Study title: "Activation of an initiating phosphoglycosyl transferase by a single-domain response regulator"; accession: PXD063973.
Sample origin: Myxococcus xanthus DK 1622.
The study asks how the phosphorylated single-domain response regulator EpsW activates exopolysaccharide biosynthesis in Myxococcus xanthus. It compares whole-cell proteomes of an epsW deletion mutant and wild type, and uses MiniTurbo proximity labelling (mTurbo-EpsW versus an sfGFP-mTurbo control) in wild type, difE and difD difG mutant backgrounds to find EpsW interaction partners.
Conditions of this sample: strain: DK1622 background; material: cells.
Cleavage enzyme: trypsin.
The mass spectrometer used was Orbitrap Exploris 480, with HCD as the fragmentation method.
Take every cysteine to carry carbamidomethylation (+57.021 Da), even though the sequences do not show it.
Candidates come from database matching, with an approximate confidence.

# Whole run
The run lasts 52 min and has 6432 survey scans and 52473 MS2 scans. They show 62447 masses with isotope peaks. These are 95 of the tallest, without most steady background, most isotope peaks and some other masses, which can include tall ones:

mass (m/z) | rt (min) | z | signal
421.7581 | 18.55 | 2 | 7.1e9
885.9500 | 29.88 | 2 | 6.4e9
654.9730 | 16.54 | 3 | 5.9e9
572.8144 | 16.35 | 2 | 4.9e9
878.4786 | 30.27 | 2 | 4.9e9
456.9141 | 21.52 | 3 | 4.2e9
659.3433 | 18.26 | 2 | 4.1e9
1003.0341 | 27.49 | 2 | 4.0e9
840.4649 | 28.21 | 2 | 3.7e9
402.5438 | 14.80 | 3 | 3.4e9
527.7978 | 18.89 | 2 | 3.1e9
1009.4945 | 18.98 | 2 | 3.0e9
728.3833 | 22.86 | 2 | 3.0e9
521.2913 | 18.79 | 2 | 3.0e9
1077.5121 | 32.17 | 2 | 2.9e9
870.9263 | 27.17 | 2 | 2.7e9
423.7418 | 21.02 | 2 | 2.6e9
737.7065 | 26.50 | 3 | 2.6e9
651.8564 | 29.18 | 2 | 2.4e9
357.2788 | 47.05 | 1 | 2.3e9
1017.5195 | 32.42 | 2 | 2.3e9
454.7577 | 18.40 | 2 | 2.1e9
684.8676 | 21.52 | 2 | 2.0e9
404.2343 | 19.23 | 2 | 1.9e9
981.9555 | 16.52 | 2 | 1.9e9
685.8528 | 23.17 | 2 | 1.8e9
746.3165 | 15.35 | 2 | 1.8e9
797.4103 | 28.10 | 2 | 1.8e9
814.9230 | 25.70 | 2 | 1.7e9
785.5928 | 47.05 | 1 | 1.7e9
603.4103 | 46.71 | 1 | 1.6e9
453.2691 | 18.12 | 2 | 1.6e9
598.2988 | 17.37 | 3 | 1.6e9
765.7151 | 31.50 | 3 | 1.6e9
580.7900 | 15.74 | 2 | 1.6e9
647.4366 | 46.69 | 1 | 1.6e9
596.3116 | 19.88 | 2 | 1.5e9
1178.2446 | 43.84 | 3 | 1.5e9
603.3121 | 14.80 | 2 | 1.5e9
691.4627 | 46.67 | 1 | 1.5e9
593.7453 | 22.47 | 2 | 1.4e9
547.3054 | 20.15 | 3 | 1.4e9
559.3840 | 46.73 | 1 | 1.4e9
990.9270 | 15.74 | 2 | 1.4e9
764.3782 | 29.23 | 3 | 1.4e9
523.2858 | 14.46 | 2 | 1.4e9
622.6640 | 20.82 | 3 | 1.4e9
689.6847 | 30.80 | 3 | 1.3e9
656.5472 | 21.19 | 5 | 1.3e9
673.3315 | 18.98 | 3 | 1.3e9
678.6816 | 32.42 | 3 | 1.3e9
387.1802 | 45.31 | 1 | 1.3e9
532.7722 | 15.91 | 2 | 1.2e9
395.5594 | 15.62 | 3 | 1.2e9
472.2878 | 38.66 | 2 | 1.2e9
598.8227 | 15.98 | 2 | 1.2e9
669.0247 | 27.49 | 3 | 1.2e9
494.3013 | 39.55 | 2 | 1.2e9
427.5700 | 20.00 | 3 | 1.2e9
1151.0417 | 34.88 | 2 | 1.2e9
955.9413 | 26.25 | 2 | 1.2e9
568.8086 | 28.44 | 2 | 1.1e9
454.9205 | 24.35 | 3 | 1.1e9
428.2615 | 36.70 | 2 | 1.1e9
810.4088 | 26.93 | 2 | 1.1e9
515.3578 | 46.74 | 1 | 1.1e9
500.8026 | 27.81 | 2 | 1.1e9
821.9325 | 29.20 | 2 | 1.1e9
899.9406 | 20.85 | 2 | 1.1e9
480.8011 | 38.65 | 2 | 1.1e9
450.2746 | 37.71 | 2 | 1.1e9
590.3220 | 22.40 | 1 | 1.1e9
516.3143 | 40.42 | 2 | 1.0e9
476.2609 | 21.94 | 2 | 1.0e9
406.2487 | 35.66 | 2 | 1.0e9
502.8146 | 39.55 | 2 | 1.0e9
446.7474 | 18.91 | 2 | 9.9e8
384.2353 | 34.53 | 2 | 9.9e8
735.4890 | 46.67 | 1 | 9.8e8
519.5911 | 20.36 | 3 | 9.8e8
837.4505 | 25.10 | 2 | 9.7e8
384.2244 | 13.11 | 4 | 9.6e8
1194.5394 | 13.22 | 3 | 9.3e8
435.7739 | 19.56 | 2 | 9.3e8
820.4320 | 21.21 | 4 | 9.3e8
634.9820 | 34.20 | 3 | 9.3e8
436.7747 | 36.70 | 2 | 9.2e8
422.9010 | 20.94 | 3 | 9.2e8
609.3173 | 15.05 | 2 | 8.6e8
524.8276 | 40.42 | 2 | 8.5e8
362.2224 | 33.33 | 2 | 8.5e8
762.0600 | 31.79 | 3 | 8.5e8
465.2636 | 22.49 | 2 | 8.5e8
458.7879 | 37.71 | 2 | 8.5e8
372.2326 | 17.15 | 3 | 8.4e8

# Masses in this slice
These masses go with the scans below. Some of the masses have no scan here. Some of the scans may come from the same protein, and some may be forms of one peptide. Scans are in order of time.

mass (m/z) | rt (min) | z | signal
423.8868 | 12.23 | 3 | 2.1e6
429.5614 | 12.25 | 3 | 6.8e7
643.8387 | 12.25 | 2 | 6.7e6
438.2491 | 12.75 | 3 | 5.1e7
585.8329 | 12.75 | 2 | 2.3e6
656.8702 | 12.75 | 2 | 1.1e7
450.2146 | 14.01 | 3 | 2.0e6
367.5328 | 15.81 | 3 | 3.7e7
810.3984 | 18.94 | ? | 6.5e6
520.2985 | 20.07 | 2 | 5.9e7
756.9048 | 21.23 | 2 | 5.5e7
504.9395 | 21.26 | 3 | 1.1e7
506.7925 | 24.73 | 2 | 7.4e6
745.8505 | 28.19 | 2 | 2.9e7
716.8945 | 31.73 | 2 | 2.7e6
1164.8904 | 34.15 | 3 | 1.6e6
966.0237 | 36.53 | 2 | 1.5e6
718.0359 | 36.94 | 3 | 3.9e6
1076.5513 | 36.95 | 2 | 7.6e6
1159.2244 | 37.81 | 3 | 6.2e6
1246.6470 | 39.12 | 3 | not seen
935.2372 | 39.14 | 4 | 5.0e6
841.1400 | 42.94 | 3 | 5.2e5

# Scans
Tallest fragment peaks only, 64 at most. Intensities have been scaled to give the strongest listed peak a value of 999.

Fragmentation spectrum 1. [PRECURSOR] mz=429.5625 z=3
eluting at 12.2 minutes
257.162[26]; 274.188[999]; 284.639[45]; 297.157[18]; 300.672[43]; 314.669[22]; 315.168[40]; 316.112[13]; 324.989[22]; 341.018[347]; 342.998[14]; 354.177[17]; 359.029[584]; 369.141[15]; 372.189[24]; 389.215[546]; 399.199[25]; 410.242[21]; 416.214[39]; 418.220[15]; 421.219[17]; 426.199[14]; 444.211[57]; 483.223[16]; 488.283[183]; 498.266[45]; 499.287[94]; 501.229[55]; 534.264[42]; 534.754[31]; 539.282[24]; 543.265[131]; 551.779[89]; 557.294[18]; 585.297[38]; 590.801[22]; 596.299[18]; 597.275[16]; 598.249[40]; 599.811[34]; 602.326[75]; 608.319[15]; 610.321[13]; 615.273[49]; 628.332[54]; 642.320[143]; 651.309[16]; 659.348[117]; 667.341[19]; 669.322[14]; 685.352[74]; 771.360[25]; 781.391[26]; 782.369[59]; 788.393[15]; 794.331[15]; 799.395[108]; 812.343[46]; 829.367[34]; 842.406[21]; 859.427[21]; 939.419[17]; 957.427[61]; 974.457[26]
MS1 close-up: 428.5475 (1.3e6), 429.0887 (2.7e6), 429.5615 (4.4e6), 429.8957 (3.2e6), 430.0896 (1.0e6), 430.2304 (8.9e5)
Ions assigned: 274.188 [y2], 389.215 [y3], 488.283 [y4], 602.326 [y5], 659.348 [y6], 788.393 [y7], 859.427 [y8], 974.457 [y9], 551.779 [y10^2+], 608.319 [y11^2+], 499.287 [b5], 628.332 [b6], 314.669 [b6^2+], 685.352 [b7], 799.395 [b8], 257.162 [y2-NH3], 372.189 [y3-NH3], 585.297 [y5-NH3], 642.320 [y6-NH3], 771.360 [y7-NH3], 842.406 [y8-NH3], 957.427 [y9-NH3], 543.265 [y10-NH3^2+], 599.811 [y11-NH3^2+], 410.242 [b4-H2O], 610.321 [b6-H2O], 667.341 [b7-H2O], 781.391 [b8-H2O], 782.369 [b8-NH3], 315.168 [internal KDA], 316.112 [internal DAE], 444.211 [internal KDAE]
Plausible peptides:
* ALKDAEGNVDVR	0.99
Source protein: Enoyl-CoA hydratase/isomerase family protein (MXAN_7157, Q1CWF3)

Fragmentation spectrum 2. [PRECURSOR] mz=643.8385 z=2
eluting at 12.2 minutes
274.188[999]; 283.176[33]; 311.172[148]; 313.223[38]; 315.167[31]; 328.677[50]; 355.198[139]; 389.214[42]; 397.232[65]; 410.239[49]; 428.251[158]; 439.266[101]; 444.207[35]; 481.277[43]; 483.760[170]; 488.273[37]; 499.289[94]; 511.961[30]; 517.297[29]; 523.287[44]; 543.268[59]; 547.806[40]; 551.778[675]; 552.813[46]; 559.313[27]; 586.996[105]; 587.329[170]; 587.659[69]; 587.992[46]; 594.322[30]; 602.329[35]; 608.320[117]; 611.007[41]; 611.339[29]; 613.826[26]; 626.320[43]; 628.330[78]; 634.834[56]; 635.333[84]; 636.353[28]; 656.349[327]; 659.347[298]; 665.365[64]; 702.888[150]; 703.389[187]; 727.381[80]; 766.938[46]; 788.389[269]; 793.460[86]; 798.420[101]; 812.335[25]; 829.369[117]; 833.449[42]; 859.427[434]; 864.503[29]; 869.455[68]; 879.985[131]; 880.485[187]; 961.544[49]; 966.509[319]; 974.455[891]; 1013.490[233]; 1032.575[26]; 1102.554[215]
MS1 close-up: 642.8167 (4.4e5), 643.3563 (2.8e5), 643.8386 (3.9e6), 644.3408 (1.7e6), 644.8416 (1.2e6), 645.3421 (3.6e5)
Same neutral mass as scan 1, in a different charge state and at about the same time. Shared peaks include scan 1's y3, y5, y6, y7, y8, y9, y10^2+ and y11^2+.
Ions assigned: 274.188 [y2], 389.214 [y3], 602.329 [y5], 659.347 [y6], 788.389 [y7], 859.427 [y8], 974.455 [y9], 1102.554 [y10], 551.778 [y10^2+], 608.320 [y11^2+], 313.223 [b3], 428.251 [b4], 499.289 [b5], 628.330 [b6], 1013.490 [b10], 543.268 [y10-NH3^2+], 410.239 [b4-H2O], 481.277 [b5-H2O], 634.834 [p-H2O^2+], 315.167 [internal KDA], 444.207 [internal KDAE], 635.333 [p-H2O^2+ iso1]
Plausible peptides:
* ALKDAEGNVDVR	0.99
Source protein: Enoyl-CoA hydratase/isomerase family protein (MXAN_7157, Q1CWF3)

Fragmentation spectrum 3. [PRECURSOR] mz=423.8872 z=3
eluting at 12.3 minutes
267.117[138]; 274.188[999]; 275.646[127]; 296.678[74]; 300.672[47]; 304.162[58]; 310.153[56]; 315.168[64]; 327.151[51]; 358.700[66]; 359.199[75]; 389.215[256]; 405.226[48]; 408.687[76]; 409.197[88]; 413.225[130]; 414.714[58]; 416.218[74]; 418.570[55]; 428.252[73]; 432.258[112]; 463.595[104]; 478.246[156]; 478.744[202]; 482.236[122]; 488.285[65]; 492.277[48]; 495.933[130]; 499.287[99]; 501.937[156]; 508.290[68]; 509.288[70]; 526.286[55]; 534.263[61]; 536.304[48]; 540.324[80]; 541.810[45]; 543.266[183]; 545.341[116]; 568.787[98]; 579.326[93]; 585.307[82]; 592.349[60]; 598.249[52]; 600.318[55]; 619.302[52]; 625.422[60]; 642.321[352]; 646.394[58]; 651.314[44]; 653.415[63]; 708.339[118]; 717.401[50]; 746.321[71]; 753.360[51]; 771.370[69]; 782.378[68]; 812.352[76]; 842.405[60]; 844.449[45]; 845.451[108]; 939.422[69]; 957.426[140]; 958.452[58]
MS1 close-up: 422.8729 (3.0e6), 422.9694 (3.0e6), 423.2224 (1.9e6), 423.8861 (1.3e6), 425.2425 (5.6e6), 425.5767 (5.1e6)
Relative to scan 2, the neutral mass is about 17.02 Da lighter. The peaks in common include that scan's b4, b5, y2 and y3. Moved by the same mass: that scan's y5 to 585.307, y6 to 642.321, y7 to 771.370, y8 to 842.405, y9 to 957.426.
Ions assigned: 274.188 [y2], 389.215 [y3], 488.285 [y4], 585.307 [y5], 642.321 [y6], 771.370 [y7], 842.405 [y8], 957.426 [y9], 543.266 [y10^2+], 428.252 [b4], 499.287 [b5], 782.378 [b8], 753.360 [y7-H2O], 939.422 [y9-H2O], 534.263 [y10-H2O^2+], 315.168 [internal KDA]
Plausible peptides:
* ALKDAEGN[-17.0265]VDVR	0.75
Source protein: Enoyl-CoA hydratase/isomerase family protein (MXAN_7157, Q1CWF3), if the peptide is right

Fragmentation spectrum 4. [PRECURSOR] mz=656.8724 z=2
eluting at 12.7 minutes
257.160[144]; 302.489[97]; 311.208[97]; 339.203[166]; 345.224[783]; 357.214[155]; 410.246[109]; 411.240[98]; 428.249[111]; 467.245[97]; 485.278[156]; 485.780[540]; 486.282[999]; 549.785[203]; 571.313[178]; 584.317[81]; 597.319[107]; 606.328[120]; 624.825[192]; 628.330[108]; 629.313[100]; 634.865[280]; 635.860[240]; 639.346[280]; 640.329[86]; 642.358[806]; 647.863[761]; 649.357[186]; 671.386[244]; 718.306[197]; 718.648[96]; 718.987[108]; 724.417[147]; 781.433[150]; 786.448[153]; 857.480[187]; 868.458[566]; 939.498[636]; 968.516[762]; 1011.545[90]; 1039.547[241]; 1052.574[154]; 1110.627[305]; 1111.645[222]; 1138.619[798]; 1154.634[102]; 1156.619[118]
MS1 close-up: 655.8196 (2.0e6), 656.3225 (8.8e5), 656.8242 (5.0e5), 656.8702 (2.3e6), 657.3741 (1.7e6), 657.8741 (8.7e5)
Ions assigned: 345.224 [y3], 642.358 [y6], 357.214 [b4], 428.249 [b5], 671.386 [b7], 968.516 [b10], 1039.547 [b11], 1138.619 [b12], 257.160 [y2-NH3], 781.433 [y7-NH3], 868.458 [y8-NH3], 939.498 [y9-NH3], 1052.574 [y10-NH3], 339.203 [b4-H2O], 410.246 [b5-H2O], 411.240 [b9-H2O^2+], 1110.627 [a12], 647.863 [p-H2O^2+]
Plausible peptides:
* AATLASRPAEAVR	0.99
Source protein: Enoyl-CoA hydratase/isomerase family protein (MXAN_7157, Q1CWF3)

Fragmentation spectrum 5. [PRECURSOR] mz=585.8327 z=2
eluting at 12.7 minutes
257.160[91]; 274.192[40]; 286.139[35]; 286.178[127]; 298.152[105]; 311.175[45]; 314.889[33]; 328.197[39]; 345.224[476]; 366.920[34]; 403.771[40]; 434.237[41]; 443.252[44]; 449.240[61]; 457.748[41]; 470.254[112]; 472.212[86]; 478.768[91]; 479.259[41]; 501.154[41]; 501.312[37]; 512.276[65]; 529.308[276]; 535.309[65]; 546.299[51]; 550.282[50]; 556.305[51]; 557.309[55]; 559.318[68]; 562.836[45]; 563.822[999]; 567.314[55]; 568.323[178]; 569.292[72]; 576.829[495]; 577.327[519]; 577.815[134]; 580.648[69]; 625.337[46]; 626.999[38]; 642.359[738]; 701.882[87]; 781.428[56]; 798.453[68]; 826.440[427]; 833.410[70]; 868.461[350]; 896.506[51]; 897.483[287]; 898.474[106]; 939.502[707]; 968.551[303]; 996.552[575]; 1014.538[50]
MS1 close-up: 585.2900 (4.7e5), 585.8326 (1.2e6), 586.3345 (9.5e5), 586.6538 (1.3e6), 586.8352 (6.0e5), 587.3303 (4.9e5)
Compared with scan 4, the neutral mass is about 142.08 Da lighter. The two peak together, so the shorter may have broken off the longer in the ion source. Recurring here: scan 4's y3 and y6. Shifted by that mass: that scan's b5 to 286.178 (b3 here), b7 to 529.308 (b5 here), b10 to 826.440 (b8 here), b11 to 897.483 (b9 here), b12 to 996.552 (b10 here).
Ions assigned: 274.192 [y2], 345.224 [y3], 642.359 [y6], 798.453 [y7], 443.252 [y8^2+], 478.768 [y9^2+], 535.309 [y10^2+], 286.178 [b3], 529.308 [b5], 826.440 [b8], 897.483 [b9], 449.240 [b9^2+], 996.552 [b10], 257.160 [y2-NH3], 328.197 [y3-NH3], 625.337 [y6-NH3], 781.428 [y7-NH3], 868.461 [y8-NH3], 434.237 [y8-H2O^2+], 939.502 [y9-NH3], 470.254 [y9-NH3^2+], 512.276 [b5-NH3], 501.312 [a5], 968.551 [a10], 576.829 [p-H2O^2+], 577.327 [p-NH3^2+]
Plausible peptides:
* TLASRPAEAVR	0.99
Source protein: Enoyl-CoA hydratase/isomerase family protein (MXAN_7157, Q1CWF3)

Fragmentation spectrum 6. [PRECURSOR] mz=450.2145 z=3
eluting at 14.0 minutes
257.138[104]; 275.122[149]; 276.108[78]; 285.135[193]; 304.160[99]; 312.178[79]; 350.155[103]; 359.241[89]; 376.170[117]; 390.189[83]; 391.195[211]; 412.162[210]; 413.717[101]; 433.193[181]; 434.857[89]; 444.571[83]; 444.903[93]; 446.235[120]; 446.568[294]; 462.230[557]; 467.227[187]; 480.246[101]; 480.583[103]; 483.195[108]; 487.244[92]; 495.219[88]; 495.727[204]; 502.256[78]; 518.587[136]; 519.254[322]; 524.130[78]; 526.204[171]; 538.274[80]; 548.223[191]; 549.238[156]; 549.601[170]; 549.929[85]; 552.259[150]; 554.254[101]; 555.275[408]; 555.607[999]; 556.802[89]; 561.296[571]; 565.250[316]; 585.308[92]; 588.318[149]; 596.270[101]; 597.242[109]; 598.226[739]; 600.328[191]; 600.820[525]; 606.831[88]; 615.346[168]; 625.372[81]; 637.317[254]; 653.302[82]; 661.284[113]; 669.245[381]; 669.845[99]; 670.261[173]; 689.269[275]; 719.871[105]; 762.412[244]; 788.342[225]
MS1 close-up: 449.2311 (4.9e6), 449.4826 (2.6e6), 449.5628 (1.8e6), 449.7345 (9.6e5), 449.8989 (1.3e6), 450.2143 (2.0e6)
Ions assigned: 304.160 [y2], 391.195 [y3], 462.230 [y4], 561.296 [y5], 526.204 [b4], 689.269 [b5], 788.342 [b6]
Plausible peptides:
* LHCDYVVASER	0.99
Source protein: Enoyl-CoA hydratase/isomerase family protein (MXAN_7157, Q1CWF3)

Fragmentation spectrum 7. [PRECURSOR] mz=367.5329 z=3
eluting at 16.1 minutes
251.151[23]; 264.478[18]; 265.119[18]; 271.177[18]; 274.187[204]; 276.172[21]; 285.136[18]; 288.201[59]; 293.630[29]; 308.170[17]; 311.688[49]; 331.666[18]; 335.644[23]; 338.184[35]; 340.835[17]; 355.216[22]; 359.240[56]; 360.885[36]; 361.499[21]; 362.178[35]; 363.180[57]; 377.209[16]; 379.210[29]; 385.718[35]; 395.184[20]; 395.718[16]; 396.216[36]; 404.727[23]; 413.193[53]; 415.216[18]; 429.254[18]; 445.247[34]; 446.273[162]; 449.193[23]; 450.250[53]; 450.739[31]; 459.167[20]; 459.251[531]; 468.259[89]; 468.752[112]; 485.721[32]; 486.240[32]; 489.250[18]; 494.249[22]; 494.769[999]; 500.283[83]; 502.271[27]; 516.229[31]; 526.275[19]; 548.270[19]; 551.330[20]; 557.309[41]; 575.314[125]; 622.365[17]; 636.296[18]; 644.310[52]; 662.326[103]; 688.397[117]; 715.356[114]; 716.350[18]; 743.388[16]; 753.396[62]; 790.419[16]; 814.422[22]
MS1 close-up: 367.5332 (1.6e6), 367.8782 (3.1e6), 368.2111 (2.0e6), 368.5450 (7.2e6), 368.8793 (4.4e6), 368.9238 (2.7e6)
Ions assigned: 288.201 [y2], 359.240 [y3], 446.273 [y4], 575.314 [y5], 688.397 [y6], 413.193 [b3], 526.275 [b4], 271.177 [y2-NH3], 557.309 [y5-H2O], 468.259 [y8-H2O^2+], 468.752 [y8-NH3^2+], 395.184 [b3-H2O], 379.210 [internal QHI]
Plausible peptides:
* FQHIESALR	0.99
Source protein: Nucleoside triphosphate pyrophosphohydrolase (MXAN_4741, Q1D370)

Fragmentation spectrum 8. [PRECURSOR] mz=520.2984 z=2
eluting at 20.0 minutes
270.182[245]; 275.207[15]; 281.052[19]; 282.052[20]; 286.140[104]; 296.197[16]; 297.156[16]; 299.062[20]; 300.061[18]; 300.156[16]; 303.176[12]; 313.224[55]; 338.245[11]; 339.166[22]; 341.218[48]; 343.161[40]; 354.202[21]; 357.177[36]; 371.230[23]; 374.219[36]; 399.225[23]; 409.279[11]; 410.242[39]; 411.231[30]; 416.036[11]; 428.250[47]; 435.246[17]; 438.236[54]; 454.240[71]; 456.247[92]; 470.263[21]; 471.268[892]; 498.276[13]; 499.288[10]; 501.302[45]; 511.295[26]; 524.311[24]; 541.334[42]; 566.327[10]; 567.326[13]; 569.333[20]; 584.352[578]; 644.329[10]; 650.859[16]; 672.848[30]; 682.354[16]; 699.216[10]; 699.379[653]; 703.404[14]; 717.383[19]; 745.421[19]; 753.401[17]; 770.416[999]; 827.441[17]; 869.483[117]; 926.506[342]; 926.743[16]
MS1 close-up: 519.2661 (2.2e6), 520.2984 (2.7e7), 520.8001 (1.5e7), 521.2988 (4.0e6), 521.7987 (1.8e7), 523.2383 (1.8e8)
Ions assigned: 303.176 [y2], 374.219 [y3], 471.268 [y4], 584.352 [y5], 699.379 [y6], 770.416 [y7], 869.483 [y8], 435.246 [y8^2+], 926.506 [y9], 270.182 [b3], 341.218 [b4], 456.247 [b5], 569.333 [b6], 454.240 [y4-NH3], 567.326 [y5-NH3], 682.354 [y6-NH3], 438.236 [b5-H2O], 313.224 [a4], 428.250 [a5], 541.334 [a6], 511.295 [p-H2O^2+], 286.140 [internal VAD], 297.156 [internal PAQ], 300.156 [internal ADL], 343.161 [internal GVAD], 399.225 [internal VADL], 410.242 [internal LPAQ]
Plausible peptides:
* LGVADLPAQR	0.99
Source protein: Nucleoside triphosphate pyrophosphohydrolase (MXAN_4741, Q1D370)

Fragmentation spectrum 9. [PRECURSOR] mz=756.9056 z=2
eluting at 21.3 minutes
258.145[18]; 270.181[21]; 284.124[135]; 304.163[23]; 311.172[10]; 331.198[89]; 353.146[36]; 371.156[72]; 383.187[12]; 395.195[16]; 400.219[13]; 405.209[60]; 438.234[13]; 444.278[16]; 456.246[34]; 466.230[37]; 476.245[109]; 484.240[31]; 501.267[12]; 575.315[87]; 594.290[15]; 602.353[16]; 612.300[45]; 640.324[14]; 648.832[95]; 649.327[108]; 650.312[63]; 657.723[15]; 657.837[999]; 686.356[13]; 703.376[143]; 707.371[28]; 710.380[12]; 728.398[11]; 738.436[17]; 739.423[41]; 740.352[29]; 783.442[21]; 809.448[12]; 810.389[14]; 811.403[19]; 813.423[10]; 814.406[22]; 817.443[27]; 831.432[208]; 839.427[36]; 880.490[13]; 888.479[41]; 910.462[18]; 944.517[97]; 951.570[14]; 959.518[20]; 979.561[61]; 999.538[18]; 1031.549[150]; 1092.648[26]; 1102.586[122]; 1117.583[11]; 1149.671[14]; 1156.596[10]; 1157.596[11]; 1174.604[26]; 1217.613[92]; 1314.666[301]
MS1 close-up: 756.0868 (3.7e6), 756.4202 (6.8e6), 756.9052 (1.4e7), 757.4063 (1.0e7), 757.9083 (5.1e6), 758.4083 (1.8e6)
Ions assigned: 304.163 [y2], 405.209 [y3], 476.245 [y4], 575.315 [y5], 703.376 [y6], 831.432 [y7], 944.517 [y8], 1031.549 [y9], 1102.586 [y10], 1217.613 [y11], 1314.666 [y12], 657.837 [y12^2+], 707.371 [y13^2+], 813.423 [y7-H2O], 814.406 [y7-NH3], 648.832 [y12-H2O^2+], 649.327 [y12-NH3^2+], 284.124 [internal PDA], 371.156 [internal PDAS], 400.219 [internal ASLQ], 484.240 [internal PDASL], 612.300 [internal PDASLQ]
Plausible peptides:
* VVPDASLQQVATER	0.99
Source protein: Enoyl-CoA hydratase/isomerase family protein (MXAN_7157, Q1CWF3)

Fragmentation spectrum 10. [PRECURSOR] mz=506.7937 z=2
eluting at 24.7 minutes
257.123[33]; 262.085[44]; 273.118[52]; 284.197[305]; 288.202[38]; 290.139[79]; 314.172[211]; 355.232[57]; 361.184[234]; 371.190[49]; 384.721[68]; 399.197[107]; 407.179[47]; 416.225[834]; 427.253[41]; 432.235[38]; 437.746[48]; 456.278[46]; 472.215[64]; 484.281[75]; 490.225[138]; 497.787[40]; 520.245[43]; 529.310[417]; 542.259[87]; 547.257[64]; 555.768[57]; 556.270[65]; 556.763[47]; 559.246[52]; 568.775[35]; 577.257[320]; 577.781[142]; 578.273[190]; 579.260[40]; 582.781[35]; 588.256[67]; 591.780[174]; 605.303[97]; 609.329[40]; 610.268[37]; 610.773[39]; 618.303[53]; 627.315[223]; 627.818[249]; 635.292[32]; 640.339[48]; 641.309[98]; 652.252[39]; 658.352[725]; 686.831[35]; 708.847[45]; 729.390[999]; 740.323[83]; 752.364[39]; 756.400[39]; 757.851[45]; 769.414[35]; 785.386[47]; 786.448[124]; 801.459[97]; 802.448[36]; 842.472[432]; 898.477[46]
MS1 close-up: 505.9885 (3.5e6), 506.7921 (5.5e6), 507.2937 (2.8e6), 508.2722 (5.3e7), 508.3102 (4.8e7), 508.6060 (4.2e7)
Ions assigned: 416.225 [y4], 529.310 [y5], 658.352 [y6], 729.390 [y7], 842.472 [y8], 284.197 [b3], 355.232 [b4], 484.281 [b5], 399.197 [y4-NH3], 640.339 [y6-H2O], 497.787 [p-H2O^2+], 314.172 [internal LAE], 427.253 [internal ILAE]
Plausible peptides:
* GILAEIPGSR	0.99
Source protein: Nucleoside triphosphate pyrophosphohydrolase (MXAN_4741, Q1D370)

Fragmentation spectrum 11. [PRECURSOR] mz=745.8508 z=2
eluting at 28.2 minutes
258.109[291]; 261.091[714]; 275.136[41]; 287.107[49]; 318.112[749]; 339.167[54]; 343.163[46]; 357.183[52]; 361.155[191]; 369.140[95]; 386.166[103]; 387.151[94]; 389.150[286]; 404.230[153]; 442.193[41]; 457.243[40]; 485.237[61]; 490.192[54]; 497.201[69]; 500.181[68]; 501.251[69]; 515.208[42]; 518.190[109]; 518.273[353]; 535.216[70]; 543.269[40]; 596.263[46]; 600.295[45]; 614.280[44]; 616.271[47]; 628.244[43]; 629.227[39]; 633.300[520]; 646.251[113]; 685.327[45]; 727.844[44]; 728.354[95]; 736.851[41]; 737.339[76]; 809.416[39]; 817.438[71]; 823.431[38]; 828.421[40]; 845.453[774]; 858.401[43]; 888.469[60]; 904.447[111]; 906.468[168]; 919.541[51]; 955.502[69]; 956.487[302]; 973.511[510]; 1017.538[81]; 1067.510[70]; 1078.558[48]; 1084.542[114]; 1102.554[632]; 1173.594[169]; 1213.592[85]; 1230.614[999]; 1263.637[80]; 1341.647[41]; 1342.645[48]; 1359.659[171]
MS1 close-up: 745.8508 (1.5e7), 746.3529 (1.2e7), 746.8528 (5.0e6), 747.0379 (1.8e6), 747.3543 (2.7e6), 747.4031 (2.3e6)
Ions assigned: 404.230 [y3], 518.273 [y4], 633.300 [y5], 845.453 [y7], 973.511 [y8], 1102.554 [y9], 1173.594 [y10], 1230.614 [y11], 1359.659 [y12], 261.091 [b2], 318.112 [b3], 389.150 [b4], 518.190 [b5], 646.251 [b6], 858.401 [b8], 501.251 [y4-NH3], 616.271 [y5-NH3], 828.421 [y7-NH3], 955.502 [y8-H2O], 956.487 [y8-NH3], 1084.542 [y9-H2O], 543.269 [y9-NH3^2+], 1213.592 [y11-NH3], 1341.647 [y12-H2O], 500.181 [b5-H2O], 628.244 [b6-H2O], 629.227 [b6-NH3], 361.155 [a4], 736.851 [p-H2O^2+], 737.339 [p-NH3^2+], 258.109 [internal EQ], 343.163 [internal LDN], 386.166 [internal GAEQ], 387.151 [internal EGAE], 1342.645 [y12-H2O iso1]
Plausible peptides:
* MEGAEQVLDNWAK	0.99
Source protein: Nucleoside triphosphate pyrophosphohydrolase (MXAN_4741, Q1D370)

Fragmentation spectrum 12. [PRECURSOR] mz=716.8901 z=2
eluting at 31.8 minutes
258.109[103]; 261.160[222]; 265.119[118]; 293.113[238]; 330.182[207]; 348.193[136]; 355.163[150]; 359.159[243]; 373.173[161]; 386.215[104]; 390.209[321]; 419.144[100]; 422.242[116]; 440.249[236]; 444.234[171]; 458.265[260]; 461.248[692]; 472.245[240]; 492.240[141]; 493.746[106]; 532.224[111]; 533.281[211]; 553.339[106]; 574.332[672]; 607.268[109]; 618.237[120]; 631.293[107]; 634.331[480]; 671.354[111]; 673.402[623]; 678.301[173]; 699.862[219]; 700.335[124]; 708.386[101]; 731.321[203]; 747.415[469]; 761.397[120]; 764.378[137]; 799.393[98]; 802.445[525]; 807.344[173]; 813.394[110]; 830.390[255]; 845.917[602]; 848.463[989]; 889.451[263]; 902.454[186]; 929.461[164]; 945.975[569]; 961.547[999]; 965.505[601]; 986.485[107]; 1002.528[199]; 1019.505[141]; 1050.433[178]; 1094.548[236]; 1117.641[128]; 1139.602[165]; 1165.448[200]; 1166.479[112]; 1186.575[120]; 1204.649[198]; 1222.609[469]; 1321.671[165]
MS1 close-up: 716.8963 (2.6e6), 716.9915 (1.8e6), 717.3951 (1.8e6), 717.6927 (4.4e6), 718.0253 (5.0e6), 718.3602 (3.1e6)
Ions assigned: 386.215 [y3], 533.281 [y4], 634.331 [y5], 747.415 [y6], 848.463 [y7], 961.547 [y8], 1117.641 [y10], 373.173 [b4], 472.245 [b5], 355.163 [b4-H2O], 708.386 [p-NH3^2+], 359.159 [internal DSGV]
Plausible peptides:
* LDSGVLTLTFNRP	0.99
Source protein: Enoyl-CoA hydratase/isomerase family protein (MXAN_7157, Q1CWF3)

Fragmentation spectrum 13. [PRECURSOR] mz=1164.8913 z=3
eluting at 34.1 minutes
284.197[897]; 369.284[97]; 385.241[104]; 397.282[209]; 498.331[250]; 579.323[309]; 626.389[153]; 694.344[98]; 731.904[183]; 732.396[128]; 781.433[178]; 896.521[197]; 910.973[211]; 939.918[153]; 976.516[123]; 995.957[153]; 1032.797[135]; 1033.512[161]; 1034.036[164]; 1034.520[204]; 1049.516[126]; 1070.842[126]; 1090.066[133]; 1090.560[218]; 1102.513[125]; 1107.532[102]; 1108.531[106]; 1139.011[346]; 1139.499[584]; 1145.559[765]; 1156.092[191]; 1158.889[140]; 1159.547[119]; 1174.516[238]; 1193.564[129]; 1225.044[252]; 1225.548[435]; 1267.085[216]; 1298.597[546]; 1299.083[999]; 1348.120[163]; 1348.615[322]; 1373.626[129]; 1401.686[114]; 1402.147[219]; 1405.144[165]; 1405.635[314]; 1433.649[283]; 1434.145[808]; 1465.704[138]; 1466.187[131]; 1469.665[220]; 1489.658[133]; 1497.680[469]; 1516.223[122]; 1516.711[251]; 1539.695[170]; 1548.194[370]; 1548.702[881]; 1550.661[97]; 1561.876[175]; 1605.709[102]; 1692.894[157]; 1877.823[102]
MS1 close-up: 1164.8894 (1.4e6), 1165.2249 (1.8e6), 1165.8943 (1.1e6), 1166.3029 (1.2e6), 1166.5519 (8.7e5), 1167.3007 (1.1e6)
Ions assigned: 579.323 [y5], 694.344 [y6], 1145.559 [y11], 1877.823 [y17], 995.957 [y18^2+], 1139.011 [y21^2+], 1174.516 [y22^2+], 1225.044 [y23^2+], 1298.597 [y24^2+], 1348.120 [y25^2+], 1405.144 [y26^2+], 1433.649 [y27^2+], 1497.680 [y29^2+], 1548.194 [y30^2+], 284.197 [b3], 397.282 [b4], 498.331 [b5], 626.389 [b7], 896.521 [b10], 1539.695 [y30-NH3^2+], 1158.889 [p-NH3^3+], 1225.548 [y23^2+ iso1], 1348.615 [y25^2+ iso1], 1405.635 [y26^2+ iso1], 1434.145 [y27^2+ iso1], 1548.702 [y30^2+ iso1]
Plausible peptides:
* AVLLTGAGNVFTAGNDIGDFM[+15.9949]EHPPAGEDSAVFR via the M+1 peak	0.85
Source protein: Enoyl-CoA hydratase/isomerase family protein (MXAN_7157, Q1CWF3)

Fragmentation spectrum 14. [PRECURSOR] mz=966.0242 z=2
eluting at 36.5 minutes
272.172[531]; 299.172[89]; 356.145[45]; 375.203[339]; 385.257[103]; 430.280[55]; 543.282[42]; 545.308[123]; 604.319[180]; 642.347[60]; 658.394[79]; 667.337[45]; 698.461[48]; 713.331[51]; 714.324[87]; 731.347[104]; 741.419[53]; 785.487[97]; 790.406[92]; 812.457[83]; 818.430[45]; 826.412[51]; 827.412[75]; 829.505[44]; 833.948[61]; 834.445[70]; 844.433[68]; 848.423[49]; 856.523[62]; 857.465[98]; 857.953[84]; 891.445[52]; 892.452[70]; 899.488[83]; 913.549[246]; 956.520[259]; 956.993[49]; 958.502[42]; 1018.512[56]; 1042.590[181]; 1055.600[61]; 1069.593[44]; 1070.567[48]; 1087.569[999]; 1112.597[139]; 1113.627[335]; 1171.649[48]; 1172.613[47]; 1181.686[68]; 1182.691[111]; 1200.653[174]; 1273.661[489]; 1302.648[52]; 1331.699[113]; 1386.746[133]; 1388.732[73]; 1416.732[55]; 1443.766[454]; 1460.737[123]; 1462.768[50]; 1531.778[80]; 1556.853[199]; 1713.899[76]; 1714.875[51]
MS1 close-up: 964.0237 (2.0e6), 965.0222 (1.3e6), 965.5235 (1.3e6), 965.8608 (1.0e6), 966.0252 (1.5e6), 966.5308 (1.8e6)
Ions assigned: 272.172 [y2], 385.257 [y3], 698.461 [y6], 785.487 [y7], 856.523 [y8], 913.549 [y9], 1042.590 [y10], 1113.627 [y11], 1273.661 [y12], 1386.746 [y13], 1443.766 [y14], 1556.853 [y15], 375.203 [b3], 545.308 [b5], 658.394 [b6], 818.430 [b7], 1018.512 [b9], 833.948 [y16-H2O^2+], 834.445 [y16-NH3^2+], 299.172 [internal QLG]
Plausible peptides:
* FVQLGLCAEGASSLLIPR	0.99
Source protein: Enoyl-CoA hydratase/isomerase family protein (MXAN_7157, Q1CWF3)

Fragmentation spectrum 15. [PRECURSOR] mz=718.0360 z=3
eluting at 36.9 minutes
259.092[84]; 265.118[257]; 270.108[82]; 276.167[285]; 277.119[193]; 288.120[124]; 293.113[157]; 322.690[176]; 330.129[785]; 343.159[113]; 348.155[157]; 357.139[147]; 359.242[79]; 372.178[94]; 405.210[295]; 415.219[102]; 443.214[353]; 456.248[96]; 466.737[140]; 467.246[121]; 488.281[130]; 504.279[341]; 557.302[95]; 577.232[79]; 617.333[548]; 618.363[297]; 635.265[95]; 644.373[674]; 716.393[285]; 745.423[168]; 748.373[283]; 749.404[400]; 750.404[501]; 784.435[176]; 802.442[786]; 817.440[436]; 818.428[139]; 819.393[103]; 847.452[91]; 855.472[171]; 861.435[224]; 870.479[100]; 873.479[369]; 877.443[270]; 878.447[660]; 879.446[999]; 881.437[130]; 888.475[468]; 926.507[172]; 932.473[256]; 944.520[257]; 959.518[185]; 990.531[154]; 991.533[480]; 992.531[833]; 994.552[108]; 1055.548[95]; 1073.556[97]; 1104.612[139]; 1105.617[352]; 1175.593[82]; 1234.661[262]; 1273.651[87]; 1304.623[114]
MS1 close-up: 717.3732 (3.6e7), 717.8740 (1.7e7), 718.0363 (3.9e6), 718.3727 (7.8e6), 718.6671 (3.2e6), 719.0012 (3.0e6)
Ions assigned: 644.373 [y6], 322.690 [y6^2+], 745.423 [y7], 802.442 [y8], 873.479 [y9], 944.520 [y10], 1073.556 [y11], 293.113 [b2], 635.265 [b6], 861.435 [b8], 932.473 [b9], 784.435 [y8-H2O], 855.472 [y9-H2O], 926.507 [y10-H2O], 1055.548 [y11-H2O], 1273.651 [y13-H2O], 265.118 [a2], 343.159 [internal DGGI], 348.155 [internal AFE]
Plausible peptides:
* YEDGGILIAFEAAGTPTTGLR	0.99
Source protein: Nucleoside triphosphate pyrophosphohydrolase (MXAN_4741, Q1D370)
Further peaks fit a co-eluting peptide: DATSMASSVEDTAATVEELAR/3 at m/z 718.67, with 288.120 [b3], 359.242 [y3], 488.281 [y4], 577.232 [b6], 716.393 [y6], 817.440 [y7], 888.475 [y8], 959.518 [y9], 1175.593 [y11]

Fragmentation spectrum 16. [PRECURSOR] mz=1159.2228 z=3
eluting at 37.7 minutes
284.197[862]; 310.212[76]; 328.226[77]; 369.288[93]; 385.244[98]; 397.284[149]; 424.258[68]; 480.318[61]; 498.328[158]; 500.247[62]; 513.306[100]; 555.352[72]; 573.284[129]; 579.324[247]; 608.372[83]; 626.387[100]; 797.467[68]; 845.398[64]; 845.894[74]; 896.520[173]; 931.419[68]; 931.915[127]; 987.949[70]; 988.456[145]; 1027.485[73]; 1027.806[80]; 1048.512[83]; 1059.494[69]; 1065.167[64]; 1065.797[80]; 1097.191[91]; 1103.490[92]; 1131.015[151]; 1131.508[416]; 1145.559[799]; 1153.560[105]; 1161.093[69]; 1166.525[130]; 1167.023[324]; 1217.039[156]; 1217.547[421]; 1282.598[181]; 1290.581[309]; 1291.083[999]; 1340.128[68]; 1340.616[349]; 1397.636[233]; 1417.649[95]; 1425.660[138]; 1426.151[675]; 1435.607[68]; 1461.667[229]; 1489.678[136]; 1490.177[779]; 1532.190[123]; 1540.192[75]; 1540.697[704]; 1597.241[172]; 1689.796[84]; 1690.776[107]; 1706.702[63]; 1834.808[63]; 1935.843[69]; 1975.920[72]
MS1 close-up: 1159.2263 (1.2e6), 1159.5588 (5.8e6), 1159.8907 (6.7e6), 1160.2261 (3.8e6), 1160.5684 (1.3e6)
Ions assigned: 579.324 [y5], 1048.512 [y10], 1145.559 [y11], 573.284 [y11^2+], 1282.598 [y12], 1689.796 [y15], 845.398 [y15^2+], 931.419 [y17^2+], 987.949 [y18^2+], 1131.015 [y21^2+], 1166.525 [y22^2+], 1217.039 [y23^2+], 1290.581 [y24^2+], 1340.128 [y25^2+], 1425.660 [y27^2+], 1489.678 [y29^2+], 1540.192 [y30^2+], 284.197 [b3], 397.284 [b4], 498.328 [b5], 555.352 [b6], 626.387 [b7], 797.467 [b9], 896.520 [b10], 480.318 [b5-H2O], 608.372 [b7-H2O], 369.288 [a4], 1153.560 [p-NH3^3+], 310.212 [internal LLT-H2O], 328.226 [internal LLT], 385.244 [internal LLTG], 845.894 [y15^2+ iso1], 931.915 [y17^2+ iso1], 988.456 [y18^2+ iso1], 1167.023 [y22^2+ iso1], 1217.547 [y23^2+ iso1]
Plausible peptides:
* AVLLTGAGNVFTAGNDIGDFMEHPPAGEDSAVFR	0.99
Source protein: Enoyl-CoA hydratase/isomerase family protein (MXAN_7157, Q1CWF3)

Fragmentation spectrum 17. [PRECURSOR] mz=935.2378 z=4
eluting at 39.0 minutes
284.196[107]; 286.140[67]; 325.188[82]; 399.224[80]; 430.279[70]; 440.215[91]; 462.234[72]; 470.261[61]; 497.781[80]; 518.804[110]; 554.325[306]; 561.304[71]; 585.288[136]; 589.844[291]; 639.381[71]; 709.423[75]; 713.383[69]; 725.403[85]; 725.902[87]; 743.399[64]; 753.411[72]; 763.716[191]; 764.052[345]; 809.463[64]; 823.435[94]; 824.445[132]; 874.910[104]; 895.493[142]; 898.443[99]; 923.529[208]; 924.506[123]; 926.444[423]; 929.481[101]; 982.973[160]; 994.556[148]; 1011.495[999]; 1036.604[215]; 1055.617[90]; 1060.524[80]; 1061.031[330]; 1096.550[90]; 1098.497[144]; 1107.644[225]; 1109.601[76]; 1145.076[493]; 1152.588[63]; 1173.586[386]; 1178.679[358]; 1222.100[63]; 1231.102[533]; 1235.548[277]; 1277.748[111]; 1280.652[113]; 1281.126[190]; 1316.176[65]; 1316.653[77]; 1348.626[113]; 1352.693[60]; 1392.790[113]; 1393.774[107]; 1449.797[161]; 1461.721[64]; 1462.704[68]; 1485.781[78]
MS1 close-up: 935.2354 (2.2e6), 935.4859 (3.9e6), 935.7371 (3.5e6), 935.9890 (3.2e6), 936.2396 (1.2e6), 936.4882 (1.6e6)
Ions assigned: 462.234 [y4], 561.304 [y5], 823.435 [y7], 1098.497 [y9], 1235.548 [y10], 1348.626 [y11], 1461.721 [y12], 926.444 [y16^2+], 982.973 [y17^2+], 1011.495 [y18^2+], 1061.031 [y19^2+], 1096.550 [y20^2+], 1145.076 [y21^2+], 763.716 [y21^3+], 1173.586 [y22^2+], 1231.102 [y23^2+], 284.196 [b3], 399.224 [b4], 470.261 [b5], 585.288 [b6], 713.383 [b7], 923.529 [b9], 1036.604 [b10], 518.804 [b10^2+], 1107.644 [b11], 554.325 [b11^2+], 1178.679 [b12], 589.844 [b12^2+], 1277.748 [b13], 639.381 [b13^2+], 1392.790 [b14], 1449.797 [b15], 725.403 [b15^2+], 1222.100 [y23-H2O^2+], 286.140 [internal VDA], 325.188 [internal GPAV], 725.902 [b15^2+ iso1], 764.052 [y21^3+ iso1]
Plausible peptides:
* ALVDADKPILAAVDGPAVGIGTTMLLHCDYVVASER	0.99
Source protein: Enoyl-CoA hydratase/isomerase family protein (MXAN_7157, Q1CWF3)

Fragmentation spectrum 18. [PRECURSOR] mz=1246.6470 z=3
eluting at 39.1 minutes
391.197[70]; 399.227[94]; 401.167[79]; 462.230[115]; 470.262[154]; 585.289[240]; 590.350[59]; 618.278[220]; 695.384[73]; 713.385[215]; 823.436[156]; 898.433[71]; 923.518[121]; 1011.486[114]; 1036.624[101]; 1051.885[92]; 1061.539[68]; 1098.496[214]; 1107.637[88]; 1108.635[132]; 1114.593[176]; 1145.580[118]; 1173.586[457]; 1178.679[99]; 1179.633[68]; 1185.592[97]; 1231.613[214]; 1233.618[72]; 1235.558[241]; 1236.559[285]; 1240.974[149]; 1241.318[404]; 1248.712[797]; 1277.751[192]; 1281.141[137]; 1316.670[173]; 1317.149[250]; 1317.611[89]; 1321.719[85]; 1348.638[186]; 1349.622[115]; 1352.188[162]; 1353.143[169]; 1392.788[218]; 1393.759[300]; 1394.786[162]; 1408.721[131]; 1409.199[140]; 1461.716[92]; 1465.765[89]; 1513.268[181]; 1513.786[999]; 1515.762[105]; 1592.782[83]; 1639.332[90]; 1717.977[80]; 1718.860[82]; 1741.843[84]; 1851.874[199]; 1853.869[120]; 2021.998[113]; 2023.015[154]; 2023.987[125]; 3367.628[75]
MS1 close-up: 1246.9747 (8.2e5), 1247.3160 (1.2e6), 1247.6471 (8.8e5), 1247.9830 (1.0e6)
Same neutral mass as scan 17, in a different charge state and at about the same time. Recurring here: that scan's y4, y7, y9, y10, y11, y12, y18^2+ and y22^2+.
Ions assigned: 391.197 [y3], 462.230 [y4], 823.436 [y7], 1098.496 [y9], 1235.558 [y10], 618.278 [y10^2+], 1348.638 [y11], 1461.716 [y12], 1592.782 [y13], 1851.874 [y16], 2021.998 [y18], 1011.486 [y18^2+], 1173.586 [y22^2+], 1513.268 [y29^2+], 399.227 [b4], 470.262 [b5], 585.289 [b6], 713.385 [b7], 923.518 [b9], 1036.624 [b10], 1107.637 [b11], 1178.679 [b12], 1277.751 [b13], 1392.788 [b14], 1718.860 [y33-H2O^2+], 695.384 [b7-H2O], 1240.974 [p-NH3^3+], 401.167 [internal VDAD], 1236.559 [y10 iso1], 1241.318 [p-NH3^3+ iso1], 2023.015 [y18 iso1]
Plausible peptides:
* ALVDADKPILAAVDGPAVGIGTTMLLHCDYVVASER	0.99
Source protein: Enoyl-CoA hydratase/isomerase family protein (MXAN_7157, Q1CWF3)

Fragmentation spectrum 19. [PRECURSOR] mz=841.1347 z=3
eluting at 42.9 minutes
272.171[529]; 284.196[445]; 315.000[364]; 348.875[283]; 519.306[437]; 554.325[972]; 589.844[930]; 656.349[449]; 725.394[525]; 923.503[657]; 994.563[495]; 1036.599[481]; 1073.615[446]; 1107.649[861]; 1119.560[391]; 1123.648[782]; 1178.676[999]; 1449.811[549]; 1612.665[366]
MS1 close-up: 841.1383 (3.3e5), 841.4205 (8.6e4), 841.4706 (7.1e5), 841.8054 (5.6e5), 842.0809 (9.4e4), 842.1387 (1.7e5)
Against scan 18, the neutral mass is about 1216.54 Da lighter. Shared peaks include that scan's b9, b11 and b12.
Ions assigned: 284.196 [b3], 923.503 [b9], 1036.599 [b10], 1107.649 [b11], 554.325 [b11^2+], 1178.676 [b12], 589.844 [b12^2+], 1449.811 [b15], 725.394 [b15^2+]
Plausible peptides:
* ALVDADKPILAAVDGPAVGIGTTMLL	0.60
Source protein: Enoyl-CoA hydratase/isomerase family protein (MXAN_7157, Q1CWF3), if the peptide is right

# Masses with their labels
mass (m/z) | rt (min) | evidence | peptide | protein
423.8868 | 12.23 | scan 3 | ALKDAEGN[-17.0265]VDVR (uncertain) | Enoyl-CoA hydratase/isomerase family protein (Q1CWF3), if the peptide is right
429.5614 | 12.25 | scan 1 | ALKDAEGNVDVR | Enoyl-CoA hydratase/isomerase family protein (Q1CWF3)
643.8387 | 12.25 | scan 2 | ALKDAEGNVDVR | Enoyl-CoA hydratase/isomerase family protein (Q1CWF3)
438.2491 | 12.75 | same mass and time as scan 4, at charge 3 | AATLASRPAEAVR | Enoyl-CoA hydratase/isomerase family protein (Q1CWF3)
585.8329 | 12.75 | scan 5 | TLASRPAEAVR | Enoyl-CoA hydratase/isomerase family protein (Q1CWF3)
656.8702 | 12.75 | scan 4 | AATLASRPAEAVR | Enoyl-CoA hydratase/isomerase family protein (Q1CWF3)
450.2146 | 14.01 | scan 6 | LHCDYVVASER | Enoyl-CoA hydratase/isomerase family protein (Q1CWF3)
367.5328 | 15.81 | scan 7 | FQHIESALR | Nucleoside triphosphate pyrophosphohydrolase (Q1D370)
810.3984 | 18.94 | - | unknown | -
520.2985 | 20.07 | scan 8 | LGVADLPAQR | Nucleoside triphosphate pyrophosphohydrolase (Q1D370)
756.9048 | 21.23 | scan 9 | VVPDASLQQVATER | Enoyl-CoA hydratase/isomerase family protein (Q1CWF3)
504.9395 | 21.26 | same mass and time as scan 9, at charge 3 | VVPDASLQQVATER | Enoyl-CoA hydratase/isomerase family protein (Q1CWF3)
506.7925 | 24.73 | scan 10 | GILAEIPGSR | Nucleoside triphosphate pyrophosphohydrolase (Q1D370)
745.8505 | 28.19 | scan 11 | MEGAEQVLDNWAK | Nucleoside triphosphate pyrophosphohydrolase (Q1D370)
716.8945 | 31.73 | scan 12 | LDSGVLTLTFNRP | Enoyl-CoA hydratase/isomerase family protein (Q1CWF3)
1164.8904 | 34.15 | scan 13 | AVLLTGAGNVFTAGNDIGDFM[+15.9949]EHPPAGEDSAVFR via the M+1 peak | Enoyl-CoA hydratase/isomerase family protein (Q1CWF3)
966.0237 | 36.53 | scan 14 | FVQLGLCAEGASSLLIPR | Enoyl-CoA hydratase/isomerase family protein (Q1CWF3)
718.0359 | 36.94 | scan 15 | YEDGGILIAFEAAGTPTTGLR | Nucleoside triphosphate pyrophosphohydrolase (Q1D370)
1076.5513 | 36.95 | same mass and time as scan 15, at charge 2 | YEDGGILIAFEAAGTPTTGLR | Nucleoside triphosphate pyrophosphohydrolase (Q1D370)
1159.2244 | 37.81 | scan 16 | AVLLTGAGNVFTAGNDIGDFMEHPPAGEDSAVFR | Enoyl-CoA hydratase/isomerase family protein (Q1CWF3)
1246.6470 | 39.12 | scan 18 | ALVDADKPILAAVDGPAVGIGTTMLLHCDYVVASER | Enoyl-CoA hydratase/isomerase family protein (Q1CWF3)
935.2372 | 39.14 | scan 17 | ALVDADKPILAAVDGPAVGIGTTMLLHCDYVVASER | Enoyl-CoA hydratase/isomerase family protein (Q1CWF3)
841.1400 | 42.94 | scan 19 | ALVDADKPILAAVDGPAVGIGTTMLL (uncertain) | Enoyl-CoA hydratase/isomerase family protein (Q1CWF3), if the peptide is right

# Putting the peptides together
- Scans 1, 2, 4, 5, 6, 9, 12, 13, 14, 16, 17 and 18: 9 peptides of Enoyl-CoA hydratase/isomerase family protein (MXAN_7157, Q1CWF3). These scans cover residues 9-21, 38-83, 87-122, 129-146 and 177-203 of its 250 residues. Scans 3 and 19 may belong here too.
- Scans 7, 8, 10, 11 and 15: 5 peptides of Nucleoside triphosphate pyrophosphohydrolase (MXAN_4741, Q1D370). These scans cover residues 117-129, 239-247, 291-300, 325-345 and 361-370 of its 396 residues.